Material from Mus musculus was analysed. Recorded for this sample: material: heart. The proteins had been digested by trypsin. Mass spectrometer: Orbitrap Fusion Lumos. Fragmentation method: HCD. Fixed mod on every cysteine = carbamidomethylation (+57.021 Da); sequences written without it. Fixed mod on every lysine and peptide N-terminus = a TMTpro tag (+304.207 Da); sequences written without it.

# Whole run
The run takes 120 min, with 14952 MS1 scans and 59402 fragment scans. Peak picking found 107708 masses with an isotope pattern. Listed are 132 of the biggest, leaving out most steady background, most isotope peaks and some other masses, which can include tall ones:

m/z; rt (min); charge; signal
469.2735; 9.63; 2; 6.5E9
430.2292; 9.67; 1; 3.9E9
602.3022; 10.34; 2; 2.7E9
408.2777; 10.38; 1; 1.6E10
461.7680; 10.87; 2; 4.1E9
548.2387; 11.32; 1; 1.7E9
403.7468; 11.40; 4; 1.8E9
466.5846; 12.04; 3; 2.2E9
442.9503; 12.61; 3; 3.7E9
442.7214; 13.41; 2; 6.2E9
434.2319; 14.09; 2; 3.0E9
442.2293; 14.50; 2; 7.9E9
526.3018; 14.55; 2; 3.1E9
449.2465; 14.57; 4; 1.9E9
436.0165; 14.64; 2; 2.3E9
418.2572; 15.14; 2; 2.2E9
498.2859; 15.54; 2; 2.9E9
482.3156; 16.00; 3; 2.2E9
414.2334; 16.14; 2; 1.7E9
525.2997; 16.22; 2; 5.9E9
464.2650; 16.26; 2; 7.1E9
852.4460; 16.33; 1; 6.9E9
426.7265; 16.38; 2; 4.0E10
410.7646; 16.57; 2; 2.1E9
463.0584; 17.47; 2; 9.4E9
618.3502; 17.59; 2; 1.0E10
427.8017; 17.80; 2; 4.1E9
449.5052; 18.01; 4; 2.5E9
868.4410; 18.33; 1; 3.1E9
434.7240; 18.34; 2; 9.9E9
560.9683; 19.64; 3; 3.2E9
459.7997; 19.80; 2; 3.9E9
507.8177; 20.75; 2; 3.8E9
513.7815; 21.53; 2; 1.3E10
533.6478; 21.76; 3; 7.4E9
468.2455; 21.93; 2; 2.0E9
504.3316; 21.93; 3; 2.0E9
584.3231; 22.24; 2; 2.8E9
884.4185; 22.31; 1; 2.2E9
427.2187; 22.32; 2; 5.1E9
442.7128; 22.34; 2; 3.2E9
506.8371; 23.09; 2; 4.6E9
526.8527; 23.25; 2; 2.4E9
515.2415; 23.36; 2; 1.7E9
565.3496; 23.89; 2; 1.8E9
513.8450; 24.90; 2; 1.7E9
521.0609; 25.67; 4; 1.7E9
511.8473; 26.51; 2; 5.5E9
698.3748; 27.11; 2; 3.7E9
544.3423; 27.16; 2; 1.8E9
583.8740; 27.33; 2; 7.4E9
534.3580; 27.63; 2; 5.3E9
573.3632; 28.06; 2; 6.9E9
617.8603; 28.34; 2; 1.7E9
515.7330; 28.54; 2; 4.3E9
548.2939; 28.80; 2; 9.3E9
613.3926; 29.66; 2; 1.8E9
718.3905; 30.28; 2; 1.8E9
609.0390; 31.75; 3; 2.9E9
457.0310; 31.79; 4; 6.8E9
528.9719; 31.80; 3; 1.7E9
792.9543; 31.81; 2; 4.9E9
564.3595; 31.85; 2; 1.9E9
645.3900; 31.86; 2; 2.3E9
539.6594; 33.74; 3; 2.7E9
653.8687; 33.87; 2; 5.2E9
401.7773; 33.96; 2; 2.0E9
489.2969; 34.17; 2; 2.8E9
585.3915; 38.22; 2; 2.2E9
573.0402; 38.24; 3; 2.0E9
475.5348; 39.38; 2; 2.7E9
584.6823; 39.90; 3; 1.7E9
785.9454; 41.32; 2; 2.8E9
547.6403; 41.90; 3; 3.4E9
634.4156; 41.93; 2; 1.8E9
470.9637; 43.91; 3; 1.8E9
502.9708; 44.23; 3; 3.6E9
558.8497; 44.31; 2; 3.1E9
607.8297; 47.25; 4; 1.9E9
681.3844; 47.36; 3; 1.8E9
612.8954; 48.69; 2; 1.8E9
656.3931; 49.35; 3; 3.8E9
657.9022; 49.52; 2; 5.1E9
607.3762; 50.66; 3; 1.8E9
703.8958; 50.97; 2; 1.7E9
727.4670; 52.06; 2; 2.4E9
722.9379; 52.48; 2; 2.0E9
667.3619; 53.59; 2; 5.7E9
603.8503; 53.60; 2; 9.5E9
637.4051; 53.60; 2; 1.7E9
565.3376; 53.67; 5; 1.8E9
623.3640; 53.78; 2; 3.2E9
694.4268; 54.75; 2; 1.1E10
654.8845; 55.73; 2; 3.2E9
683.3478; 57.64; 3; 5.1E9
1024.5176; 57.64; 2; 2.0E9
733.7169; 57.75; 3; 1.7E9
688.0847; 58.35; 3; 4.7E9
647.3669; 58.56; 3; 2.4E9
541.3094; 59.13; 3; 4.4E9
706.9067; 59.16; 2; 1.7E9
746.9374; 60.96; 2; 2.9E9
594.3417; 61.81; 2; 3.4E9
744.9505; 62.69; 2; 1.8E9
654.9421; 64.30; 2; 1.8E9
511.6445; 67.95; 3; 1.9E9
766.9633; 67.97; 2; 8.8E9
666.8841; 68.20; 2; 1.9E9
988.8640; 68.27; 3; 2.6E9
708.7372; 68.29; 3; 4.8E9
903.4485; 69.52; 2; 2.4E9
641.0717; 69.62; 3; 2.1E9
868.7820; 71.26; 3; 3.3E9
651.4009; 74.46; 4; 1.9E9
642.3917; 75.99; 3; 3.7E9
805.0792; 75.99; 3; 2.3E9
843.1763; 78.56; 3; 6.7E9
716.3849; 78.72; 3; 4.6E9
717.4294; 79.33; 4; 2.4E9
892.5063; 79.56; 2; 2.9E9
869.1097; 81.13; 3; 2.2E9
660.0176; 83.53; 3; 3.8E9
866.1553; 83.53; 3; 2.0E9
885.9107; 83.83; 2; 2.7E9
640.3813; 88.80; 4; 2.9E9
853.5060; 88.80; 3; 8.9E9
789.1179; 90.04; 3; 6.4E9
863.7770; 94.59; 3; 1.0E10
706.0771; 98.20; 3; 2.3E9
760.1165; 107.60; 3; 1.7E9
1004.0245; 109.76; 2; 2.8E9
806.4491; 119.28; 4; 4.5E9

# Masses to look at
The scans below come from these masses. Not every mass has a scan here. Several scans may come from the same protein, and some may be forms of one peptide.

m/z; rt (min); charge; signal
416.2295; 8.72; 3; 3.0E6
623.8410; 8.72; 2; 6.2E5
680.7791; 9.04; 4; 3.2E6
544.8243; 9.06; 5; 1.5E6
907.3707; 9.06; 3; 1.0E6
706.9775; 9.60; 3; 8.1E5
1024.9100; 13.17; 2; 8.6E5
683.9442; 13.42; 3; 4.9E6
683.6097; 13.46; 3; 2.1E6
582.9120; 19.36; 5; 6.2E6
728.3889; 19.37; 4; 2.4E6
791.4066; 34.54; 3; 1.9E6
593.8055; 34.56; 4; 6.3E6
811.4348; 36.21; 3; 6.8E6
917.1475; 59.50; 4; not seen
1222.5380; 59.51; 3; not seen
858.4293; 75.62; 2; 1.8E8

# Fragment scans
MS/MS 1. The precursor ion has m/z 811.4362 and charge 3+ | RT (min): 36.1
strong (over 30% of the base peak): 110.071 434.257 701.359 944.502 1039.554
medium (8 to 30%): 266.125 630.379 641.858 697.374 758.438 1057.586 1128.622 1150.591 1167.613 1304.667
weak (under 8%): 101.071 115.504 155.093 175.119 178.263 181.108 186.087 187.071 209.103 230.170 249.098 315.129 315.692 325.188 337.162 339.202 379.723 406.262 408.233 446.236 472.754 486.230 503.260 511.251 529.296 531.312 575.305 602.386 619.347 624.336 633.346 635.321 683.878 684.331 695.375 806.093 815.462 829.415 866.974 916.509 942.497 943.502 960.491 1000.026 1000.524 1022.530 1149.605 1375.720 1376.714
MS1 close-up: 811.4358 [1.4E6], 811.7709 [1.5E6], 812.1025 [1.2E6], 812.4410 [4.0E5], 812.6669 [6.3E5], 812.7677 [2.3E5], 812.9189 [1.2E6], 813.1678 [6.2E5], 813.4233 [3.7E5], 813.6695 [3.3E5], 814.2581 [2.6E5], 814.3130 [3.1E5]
Explained peaks: 1039.554 -> y10, 944.502 -> b6, 110.071 -> imm H, 701.359 -> y7, 434.257 -> b1, 1128.622 -> b8, 630.379 -> b3, 1167.613 -> y11, 697.374 -> b10 2+, 1057.586 -> b7, 758.438 -> b4, 266.125 -> int. HQ, 1150.591 -> y11-NH3, 1304.667 -> y12, 684.331 -> y7-NH3, 633.346 -> b9 2+, 337.162 -> int. AHQ, 1000.524 -> y19 2+ iso1, 815.462 -> b5, 1022.530 -> y10-NH3, 209.103 -> int. AH, 1376.714 -> b10-NH3, 339.202 -> int. QPL, 829.415 -> y8, 315.129 -> int. QGE, 575.305 -> y11-H2O 2+, 531.312 -> b2, 511.251 -> int. PVQGE, 503.260 -> y5, 325.188 -> int. PVQ, 1375.720 -> y13, 175.119 -> y1, 187.071 -> int. GE, 942.497 -> y9, 101.071 -> imm Q, 602.386 -> a3, 916.509 -> a6, 181.108 -> int. AH-CO, 406.262 -> a1, 1000.026 -> y19 2+, 624.336 -> b9-H2O 2+, 446.236 -> y4, 186.087 -> int. QG, 486.230 -> y5-NH3, 1149.605 -> y11-H2O
Likeliest peptide: EPVQGEIAHQPLQPTGPSSR
Probability correct: 0.99
From: Histidine rich calcium binding protein (Hrc, G5E8J6)

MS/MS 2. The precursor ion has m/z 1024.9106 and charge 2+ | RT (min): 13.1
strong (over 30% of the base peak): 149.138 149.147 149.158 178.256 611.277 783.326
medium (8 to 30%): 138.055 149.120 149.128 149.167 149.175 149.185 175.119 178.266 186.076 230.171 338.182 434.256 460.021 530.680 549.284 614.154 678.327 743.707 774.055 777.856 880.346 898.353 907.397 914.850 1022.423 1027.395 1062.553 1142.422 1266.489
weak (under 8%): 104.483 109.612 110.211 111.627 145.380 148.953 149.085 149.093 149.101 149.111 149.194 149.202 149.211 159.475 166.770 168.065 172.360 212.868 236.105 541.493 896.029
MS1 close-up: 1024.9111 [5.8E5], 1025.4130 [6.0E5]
Explained peaks: 783.326 -> y7, 611.277 -> y5, 338.182 -> y2, 1027.395 -> y9, 549.284 -> b2, 898.353 -> y8, 907.397 -> b5, 678.327 -> b3, 1022.423 -> b6, 175.119 -> y1, 1142.422 -> y10, 434.256 -> b1, 1266.489 -> b8, 880.346 -> y8-H2O
Likeliest peptide: EDENDDEDGDSGEYR
Probability correct: 0.99
From: Histidine rich calcium binding protein (Hrc, G5E8J6)

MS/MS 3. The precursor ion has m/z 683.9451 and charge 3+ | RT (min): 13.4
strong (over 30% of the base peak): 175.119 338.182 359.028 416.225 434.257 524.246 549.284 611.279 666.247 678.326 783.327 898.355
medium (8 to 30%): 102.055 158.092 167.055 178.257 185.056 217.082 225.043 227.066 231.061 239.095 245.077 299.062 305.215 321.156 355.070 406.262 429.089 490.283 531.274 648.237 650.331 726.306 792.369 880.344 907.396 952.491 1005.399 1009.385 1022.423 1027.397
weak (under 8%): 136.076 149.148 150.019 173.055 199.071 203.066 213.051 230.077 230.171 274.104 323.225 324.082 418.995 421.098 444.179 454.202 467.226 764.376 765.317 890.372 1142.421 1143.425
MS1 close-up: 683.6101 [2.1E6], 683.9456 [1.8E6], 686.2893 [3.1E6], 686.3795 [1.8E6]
Explained peaks: 611.279 -> y5, 549.284 -> b2, 783.327 -> y7, 678.326 -> b3, 338.182 -> y2, 434.257 -> b1, 898.355 -> y8, 524.246 -> y4, 175.119 -> y1, 102.055 -> imm E, 245.077 -> int. DE, 1022.423 -> b6, 305.215 -> intact tag, 792.369 -> b4, 907.396 -> b5, 531.274 -> b2-H2O, 1027.397 -> y9, 321.156 -> y2-NH3, 650.331 -> a3, 726.306 -> y6, 217.082 -> int. DE-CO, 1009.385 -> y9-H2O, 406.262 -> a1, 185.056 -> int. DS-H2O, 231.061 -> int. DD, 227.066 -> int. DE-H2O, 1005.399 -> b6-NH3, 880.344 -> y8-H2O, 158.092 -> y1-NH3, 1143.425 -> y10 iso1, 203.066 -> int. DS, 890.372 -> b5-NH3, 467.226 -> y3, 274.104 -> int. SGE, 1142.421 -> y10, 136.076 -> imm Y, 230.077 -> int. ND, 765.317 -> y7-H2O, 173.055 -> int. DG, 764.376 -> a4
Likeliest peptide: EDENDDEDGDSGEYR at M+1
Probability correct: 0.99
From: Histidine rich calcium binding protein (Hrc, G5E8J6)

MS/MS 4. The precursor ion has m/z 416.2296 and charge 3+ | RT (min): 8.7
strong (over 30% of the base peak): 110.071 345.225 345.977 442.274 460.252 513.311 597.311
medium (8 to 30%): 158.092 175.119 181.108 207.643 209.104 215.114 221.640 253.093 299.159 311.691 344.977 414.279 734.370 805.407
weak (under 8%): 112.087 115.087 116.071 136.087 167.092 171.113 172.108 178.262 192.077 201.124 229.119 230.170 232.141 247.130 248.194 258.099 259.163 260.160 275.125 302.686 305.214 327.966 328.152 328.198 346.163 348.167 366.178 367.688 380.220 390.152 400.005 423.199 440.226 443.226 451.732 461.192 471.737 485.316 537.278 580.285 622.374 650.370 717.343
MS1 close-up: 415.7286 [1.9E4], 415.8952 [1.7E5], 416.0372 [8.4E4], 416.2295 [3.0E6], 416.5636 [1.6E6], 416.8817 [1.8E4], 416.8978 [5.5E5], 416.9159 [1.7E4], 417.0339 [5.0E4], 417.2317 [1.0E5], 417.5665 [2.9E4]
Explained peaks: 110.071 -> imm H, 345.225 -> y3, 442.274 -> b1, 597.311 -> y5, 460.252 -> y4, 513.311 -> b2, 299.159 -> y5 2+, 414.279 -> a1, 175.119 -> y1, 253.093 -> int. HD, 805.407 -> y7, 734.370 -> y6, 181.108 -> int. AH-CO, 158.092 -> y1-NH3, 221.640 -> b1 2+, 215.114 -> y2-NH3, 209.104 -> int. AH, 485.316 -> a2, 622.374 -> a3, 305.214 -> intact tag, 650.370 -> b3, 232.141 -> y2, 367.688 -> y6 2+, 580.285 -> y5-NH3, 229.119 -> int. DL, 275.125 -> int. HH, 201.124 -> int. DL-CO, 451.732 -> b5 2+, 443.226 -> y4-NH3, 171.113 -> int. LG, 247.130 -> int. HH-CO, 366.178 -> int. HDL, 328.198 -> y3-NH3, 112.087 -> imm R-NH3, 461.192 -> int. AHHD, 390.152 -> int. HHD, 423.199 -> int. HDLG, 346.163 -> int. AHH, 717.343 -> y6-NH3
Likeliest peptide: HAHHDLGR
Probability correct: 0.99
From: Histidine rich calcium binding protein (Hrc, G5E8J6)

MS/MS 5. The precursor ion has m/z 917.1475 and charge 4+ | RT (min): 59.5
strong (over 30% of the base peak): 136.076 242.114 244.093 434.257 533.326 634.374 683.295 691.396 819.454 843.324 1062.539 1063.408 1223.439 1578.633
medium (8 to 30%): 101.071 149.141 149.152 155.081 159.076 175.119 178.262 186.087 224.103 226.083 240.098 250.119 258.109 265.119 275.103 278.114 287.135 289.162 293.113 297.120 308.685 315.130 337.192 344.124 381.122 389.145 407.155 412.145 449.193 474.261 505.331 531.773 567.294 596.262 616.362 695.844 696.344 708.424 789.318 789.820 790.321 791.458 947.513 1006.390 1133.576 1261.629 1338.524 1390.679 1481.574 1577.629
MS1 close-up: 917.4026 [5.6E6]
Explained peaks: 634.374 -> b3, 533.326 -> b2, 136.076 -> imm Y, 819.454 -> b5, 434.257 -> b1, 1063.408 -> y8, 843.324 -> y6, 1578.633 -> y13 iso1, 1223.439 -> y9, 244.093 -> int. QD, 691.396 -> b4, 683.295 -> y5, 242.114 -> int. PGS, 1062.539 -> b7, 1577.629 -> y13, 1133.576 -> b8, 947.513 -> b6, 293.113 -> int. EY, 224.103 -> int. PGS-H2O, 449.193 -> y3, 101.071 -> imm Q, 258.109 -> int. QE, 186.087 -> int. GQ, 250.119 -> int. NY-CO, 596.262 -> y4, 407.155 -> int. YEN, 315.130 -> int. QDA, 790.321 -> y13 2+ iso2, 155.081 -> int. PG, 175.119 -> y1, 240.098 -> int. QE-H2O, 1006.390 -> y7, 616.362 -> b3-H2O, 791.458 -> a5, 789.820 -> y13 2+ iso1, 289.162 -> y2, 389.145 -> int. YEN-H2O, 789.318 -> y13 2+, 275.103 -> int. EY-H2O, 505.331 -> a2, 1261.629 -> b9, 381.122 -> int. CGY, 265.119 -> int. EY-CO, 278.114 -> int. NY, 287.135 -> int. TGQ, 159.076 -> int. TG, 1390.679 -> b10
Likeliest peptide: EVTGQQDAQEYENYQPGSLCGYCSFCNR at M+1
Probability correct: 0.55
Close rivals: EVTGQQDAQEYEN[Deamidated]YQPGSLCGYCSFCNR (confidence 0.30); EVTGQQDAQEYENYQ[Deamidated]PGSLCGYCSFCNR (confidence 0.10)
The 1 Da shift has two readings: isotope or deamidation.
From: Histidine rich calcium binding protein (Hrc, G5E8J6)

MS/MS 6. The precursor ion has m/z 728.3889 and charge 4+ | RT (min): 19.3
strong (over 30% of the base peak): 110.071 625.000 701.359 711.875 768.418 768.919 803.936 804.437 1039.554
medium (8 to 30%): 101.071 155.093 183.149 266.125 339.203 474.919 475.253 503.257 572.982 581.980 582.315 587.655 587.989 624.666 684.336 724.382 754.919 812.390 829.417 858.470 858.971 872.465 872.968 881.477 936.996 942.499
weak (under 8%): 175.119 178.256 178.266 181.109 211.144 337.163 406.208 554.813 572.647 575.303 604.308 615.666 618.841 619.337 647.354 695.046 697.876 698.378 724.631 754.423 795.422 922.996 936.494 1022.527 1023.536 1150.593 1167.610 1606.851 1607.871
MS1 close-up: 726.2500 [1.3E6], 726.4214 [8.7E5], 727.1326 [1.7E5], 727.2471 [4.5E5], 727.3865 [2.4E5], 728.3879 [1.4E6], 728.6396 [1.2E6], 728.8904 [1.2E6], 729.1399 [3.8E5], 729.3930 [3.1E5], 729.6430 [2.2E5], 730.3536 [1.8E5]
Relative to scan 1, this peptide measures about 478.24 Da heavier. The peaks in common include that scan's y1, y5, y7, y8, y9, y10 and y11. Moved by the same mass, divided by the ion's charge: scan 1's b8 to 1606.851 (b12 here), b9 2+ to 872.465 (b13 2+ here), b10 2+ to 936.494 (b14 2+ here).
Explained peaks: 804.437 -> b12 2+ iso1, 1039.554 -> y10, 803.936 -> b12 2+, 701.359 -> y7, 110.071 -> imm H, 711.875 -> b10 2+, 768.919 -> b11 2+ iso1, 625.000 -> b14 3+ iso1, 768.418 -> b11 2+, 872.968 -> b13 2+ iso1, 624.666 -> b14 3+, 829.417 -> y8, 339.203 -> int. QPL, 582.315 -> b13 3+ iso1, 266.125 -> int. HQ, 872.465 -> b13 2+, 475.253 -> b10 3+ iso1, 936.996 -> b14 2+ iso1, 503.257 -> y5, 183.149 -> int. PL-CO, 581.980 -> b13 3+, 101.071 -> imm Q, 684.336 -> y7-NH3, 474.919 -> b10 3+, 812.390 -> y8-NH3, 942.499 -> y9, 211.144 -> int. PL, 575.303 -> y11-H2O 2+, 936.494 -> b14 2+, 619.337 -> b8 2+ iso1, 1150.593 -> y11-NH3, 1167.610 -> y11, 1023.536 -> y10-NH3 iso1, 1022.527 -> y10-NH3, 618.841 -> b8 2+, 337.163 -> int. AHQ, 554.813 -> b7 2+, 406.208 -> y8-H2O 2+, 795.422 -> b12-NH3 2+, 647.354 -> b9 2+, 175.119 -> y1, 1606.851 -> b12, 604.308 -> y6
Likeliest peptide: QGHREPVQGEIAHQPLQPTGPSSR
Probability correct: 0.99
From: Histidine rich calcium binding protein (Hrc, G5E8J6)

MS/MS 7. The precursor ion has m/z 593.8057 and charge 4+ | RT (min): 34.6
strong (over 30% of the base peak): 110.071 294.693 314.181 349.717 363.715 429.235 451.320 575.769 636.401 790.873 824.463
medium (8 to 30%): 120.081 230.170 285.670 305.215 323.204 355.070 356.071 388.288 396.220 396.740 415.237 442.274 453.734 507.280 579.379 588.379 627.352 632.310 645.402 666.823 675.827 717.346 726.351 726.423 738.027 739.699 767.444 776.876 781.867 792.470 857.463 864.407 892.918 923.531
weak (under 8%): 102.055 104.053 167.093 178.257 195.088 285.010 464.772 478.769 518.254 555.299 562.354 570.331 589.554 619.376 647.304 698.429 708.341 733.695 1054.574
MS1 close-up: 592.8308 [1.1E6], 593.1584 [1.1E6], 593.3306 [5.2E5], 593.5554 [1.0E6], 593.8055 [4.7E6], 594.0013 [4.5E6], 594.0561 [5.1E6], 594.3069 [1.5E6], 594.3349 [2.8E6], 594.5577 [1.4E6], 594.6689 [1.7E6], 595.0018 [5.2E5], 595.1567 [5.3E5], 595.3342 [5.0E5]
Explained peaks: 451.320 -> y1, 575.769 -> b8 2+, 294.693 -> y2 2+, 790.873 -> b12 2+, 110.071 -> imm H, 453.734 -> b6 2+, 645.402 -> y3, 120.081 -> imm F, 323.204 -> y3 2+, 892.918 -> b14 2+, 717.346 -> b11-H2O 2+, 305.215 -> intact tag, 781.867 -> b12-H2O 2+, 588.379 -> y2, 632.310 -> b9 2+, 726.351 -> b11 2+, 396.740 -> y4 2+, 675.827 -> b10 2+, 396.220 -> b5 2+, 666.823 -> b10-H2O 2+, 864.407 -> b13 2+, 792.470 -> y4, 195.088 -> int. GH, 518.254 -> b7 2+, 102.055 -> imm E, 167.093 -> int. GH-CO, 589.554 -> p-NH3 4+, 555.299 -> y7 2+
Likeliest peptide: ASRGDDEDISTEFGHK
Probability correct: 0.99
From: Histidine rich calcium binding protein (Hrc, G5E8J6)

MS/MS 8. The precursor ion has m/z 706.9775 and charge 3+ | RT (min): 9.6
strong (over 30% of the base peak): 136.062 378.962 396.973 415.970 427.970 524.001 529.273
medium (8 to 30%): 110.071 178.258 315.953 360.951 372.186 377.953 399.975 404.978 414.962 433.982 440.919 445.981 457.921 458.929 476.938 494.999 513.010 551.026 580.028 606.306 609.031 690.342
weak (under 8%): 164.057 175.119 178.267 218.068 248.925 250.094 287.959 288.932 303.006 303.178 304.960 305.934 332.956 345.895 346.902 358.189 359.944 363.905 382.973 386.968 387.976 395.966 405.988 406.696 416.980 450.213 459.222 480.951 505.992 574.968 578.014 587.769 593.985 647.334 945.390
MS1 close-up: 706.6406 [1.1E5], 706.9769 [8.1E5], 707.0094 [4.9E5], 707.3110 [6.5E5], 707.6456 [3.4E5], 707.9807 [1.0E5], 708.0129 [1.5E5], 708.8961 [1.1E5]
Explained peaks: 529.273 -> y4, 606.306 -> b3, 372.186 -> b4 2+, 110.071 -> imm H, 303.178 -> y2, 945.390 -> y8, 406.696 -> b5-H2O 2+, 450.213 -> b6-H2O 2+, 175.119 -> y1, 459.222 -> b6 2+, 587.769 -> b8 2+
Likeliest peptide: EGDHSSQEGDEDPEQR
Probability correct: 0.90
From: Histidine rich calcium binding protein (Hrc, G5E8J6)

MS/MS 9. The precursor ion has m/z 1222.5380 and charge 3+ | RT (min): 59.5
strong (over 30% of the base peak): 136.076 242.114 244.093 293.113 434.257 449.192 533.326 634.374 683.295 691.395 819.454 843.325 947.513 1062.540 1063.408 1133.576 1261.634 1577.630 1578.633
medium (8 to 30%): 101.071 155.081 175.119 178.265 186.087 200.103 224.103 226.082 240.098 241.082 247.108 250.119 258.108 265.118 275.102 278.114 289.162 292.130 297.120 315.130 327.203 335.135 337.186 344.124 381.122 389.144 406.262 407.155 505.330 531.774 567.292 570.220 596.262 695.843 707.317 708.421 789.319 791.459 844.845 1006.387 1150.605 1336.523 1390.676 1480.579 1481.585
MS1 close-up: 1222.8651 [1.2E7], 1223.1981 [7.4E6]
Explained peaks: 819.454 -> b5, 533.326 -> b2, 634.374 -> b3, 1578.633 -> y13 iso1, 1062.540 -> b7, 434.257 -> b1, 1577.630 -> y13, 136.076 -> imm Y, 1063.408 -> y8, 1133.576 -> b8, 843.325 -> y6, 947.513 -> b6, 242.114 -> int. PGS, 683.295 -> y5, 691.395 -> b4, 449.192 -> y3, 293.113 -> int. EY, 244.093 -> int. QD, 1261.634 -> b9, 258.108 -> int. QE, 789.319 -> y13 2+, 250.119 -> int. NY-CO, 407.155 -> int. YEN, 224.103 -> int. PGS-H2O, 596.262 -> y4, 1390.676 -> b10, 265.118 -> int. EY-CO, 175.119 -> y1, 791.459 -> a5, 155.081 -> int. PG, 1006.387 -> y7, 389.144 -> int. YEN-H2O, 570.220 -> int. YENY, 1336.523 -> y10, 278.114 -> int. NY, 289.162 -> y2, 381.122 -> int. CGY, 292.130 -> int. YQ, 315.130 -> int. QDA, 505.330 -> a2, 275.102 -> int. EY-H2O, 101.071 -> imm Q, 1481.585 -> y12 iso1, 406.262 -> a1, 1480.579 -> y12, 240.098 -> int. QE-H2O, 186.087 -> int. GQ, 200.103 -> int. AQ
Likeliest peptide: EVTGQQDAQEYENYQPGSLCGYCSFCNR at M+1
Probability correct: 0.85
From: Histidine rich calcium binding protein (Hrc, G5E8J6)

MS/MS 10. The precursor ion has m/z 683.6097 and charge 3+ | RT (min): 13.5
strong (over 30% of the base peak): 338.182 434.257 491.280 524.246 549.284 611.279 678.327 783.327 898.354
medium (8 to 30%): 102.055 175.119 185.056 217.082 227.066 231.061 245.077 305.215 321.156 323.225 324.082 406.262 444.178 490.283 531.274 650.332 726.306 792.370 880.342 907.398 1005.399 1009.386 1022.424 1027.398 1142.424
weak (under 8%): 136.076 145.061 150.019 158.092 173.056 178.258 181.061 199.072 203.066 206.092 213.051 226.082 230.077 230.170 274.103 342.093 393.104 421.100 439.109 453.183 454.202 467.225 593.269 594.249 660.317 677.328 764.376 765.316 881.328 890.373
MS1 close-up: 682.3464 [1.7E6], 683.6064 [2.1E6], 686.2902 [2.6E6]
Same neutral mass as scan 2, in a different charge state and at about the same time. The peaks in common include scan 2's b6, y1, y2, y5, y7, y8, y9 and y10.
Explained peaks: 611.279 -> y5, 549.284 -> b2, 783.327 -> y7, 898.354 -> y8, 678.327 -> b3, 338.182 -> y2, 434.257 -> b1, 524.246 -> y4, 305.215 -> intact tag, 175.119 -> y1, 102.055 -> imm E, 792.370 -> b4, 1022.424 -> b6, 245.077 -> int. DE, 907.398 -> b5, 1027.398 -> y9, 726.306 -> y6, 650.332 -> a3, 321.156 -> y2-NH3, 1009.386 -> y9-H2O, 531.274 -> b2-H2O, 217.082 -> int. DE-CO, 185.056 -> int. DS-H2O, 1005.399 -> b6-NH3, 1142.424 -> y10, 231.061 -> int. DD, 880.342 -> y8-H2O, 406.262 -> a1, 227.066 -> int. DE-H2O, 230.077 -> int. ND, 136.076 -> imm Y, 158.092 -> y1-NH3, 765.316 -> y7-H2O, 467.225 -> y3, 203.066 -> int. DS, 173.056 -> int. DG, 274.103 -> int. SGE, 764.376 -> a4, 593.269 -> y5-H2O, 881.328 -> y8-NH3, 660.317 -> b3-H2O, 594.249 -> y5-NH3, 890.373 -> b5-NH3, 145.061 -> int. SG
Likeliest peptide: EDENDDEDGDSGEYR
Probability correct: 0.99
From: Histidine rich calcium binding protein (Hrc, G5E8J6)

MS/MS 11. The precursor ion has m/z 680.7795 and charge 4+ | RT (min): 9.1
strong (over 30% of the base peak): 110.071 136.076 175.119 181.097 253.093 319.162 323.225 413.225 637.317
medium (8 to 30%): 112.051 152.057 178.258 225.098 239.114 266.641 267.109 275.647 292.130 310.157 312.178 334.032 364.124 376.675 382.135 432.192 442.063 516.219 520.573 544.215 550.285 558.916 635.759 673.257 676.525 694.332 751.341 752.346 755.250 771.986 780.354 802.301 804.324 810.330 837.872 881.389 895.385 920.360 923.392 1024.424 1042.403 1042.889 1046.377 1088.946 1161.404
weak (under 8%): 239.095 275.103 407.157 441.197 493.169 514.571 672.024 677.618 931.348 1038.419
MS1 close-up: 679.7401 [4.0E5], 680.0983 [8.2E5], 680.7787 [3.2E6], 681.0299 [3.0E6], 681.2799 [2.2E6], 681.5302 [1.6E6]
Explained peaks: 136.076 -> imm Y, 175.119 -> y1, 413.225 -> y3, 110.071 -> imm H, 637.317 -> y5, 319.162 -> y5 2+, 253.093 -> int. DH, 225.098 -> int. SH, 312.178 -> y2, 310.157 -> y5-H2O 2+, 550.285 -> y4, 752.346 -> y6, 275.647 -> y4 2+, 694.332 -> b3-NH3, 382.135 -> int. DHE, 266.641 -> y4-H2O 2+, 810.330 -> b11-H2O 2+, 881.389 -> y7, 267.109 -> int. HE, 432.192 -> y7-H2O 2+, 1042.403 -> b15 2+, 676.525 -> p-NH3 4+, 364.124 -> int. DHE-H2O, 376.675 -> y6 2+, 920.360 -> b13 2+, 239.114 -> int. HT, 441.197 -> y7 2+
Likeliest peptide: YQDHEEEDDGDSDEDSHTHR
Probability correct: 0.90
From: Histidine rich calcium binding protein (Hrc, G5E8J6)

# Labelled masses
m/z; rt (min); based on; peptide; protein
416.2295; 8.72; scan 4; HAHHDLGR; Hrc
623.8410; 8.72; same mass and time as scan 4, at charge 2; HAHHDLGR; Hrc
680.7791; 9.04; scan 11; YQDHEEEDDGDSDEDSHTHR; Hrc
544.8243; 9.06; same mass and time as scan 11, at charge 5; YQDHEEEDDGDSDEDSHTHR; Hrc
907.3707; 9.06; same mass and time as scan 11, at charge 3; YQDHEEEDDGDSDEDSHTHR; Hrc
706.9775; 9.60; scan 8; EGDHSSQEGDEDPEQR; Hrc
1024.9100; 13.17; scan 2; EDENDDEDGDSGEYR; Hrc
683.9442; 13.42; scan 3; EDENDDEDGDSGEYR at M+1; Hrc
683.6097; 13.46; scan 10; EDENDDEDGDSGEYR; Hrc
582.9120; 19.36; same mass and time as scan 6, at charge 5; QGHREPVQGEIAHQPLQPTGPSSR; Hrc
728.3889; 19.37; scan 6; QGHREPVQGEIAHQPLQPTGPSSR; Hrc
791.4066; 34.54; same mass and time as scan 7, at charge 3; ASRGDDEDISTEFGHK; Hrc
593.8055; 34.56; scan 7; ASRGDDEDISTEFGHK; Hrc
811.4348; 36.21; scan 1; EPVQGEIAHQPLQPTGPSSR; Hrc
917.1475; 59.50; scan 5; EVTGQQDAQEYENYQPGSLCGYCSFCNR at M+1 (uncertain); Hrc
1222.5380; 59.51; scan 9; EVTGQQDAQEYENYQPGSLCGYCSFCNR at M+1; Hrc
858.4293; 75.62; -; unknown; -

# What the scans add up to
- Scans 1, 2, 3, 4, 5, 6, 7, 8, 9, 10 and 11: 8 peptides of Histidine rich calcium binding protein (Hrc, G5E8J6). These scans cover residues 238-257, 262-276, 412-419, 465-480, 495-518, 523-538 and 647-674 of its 738 residues.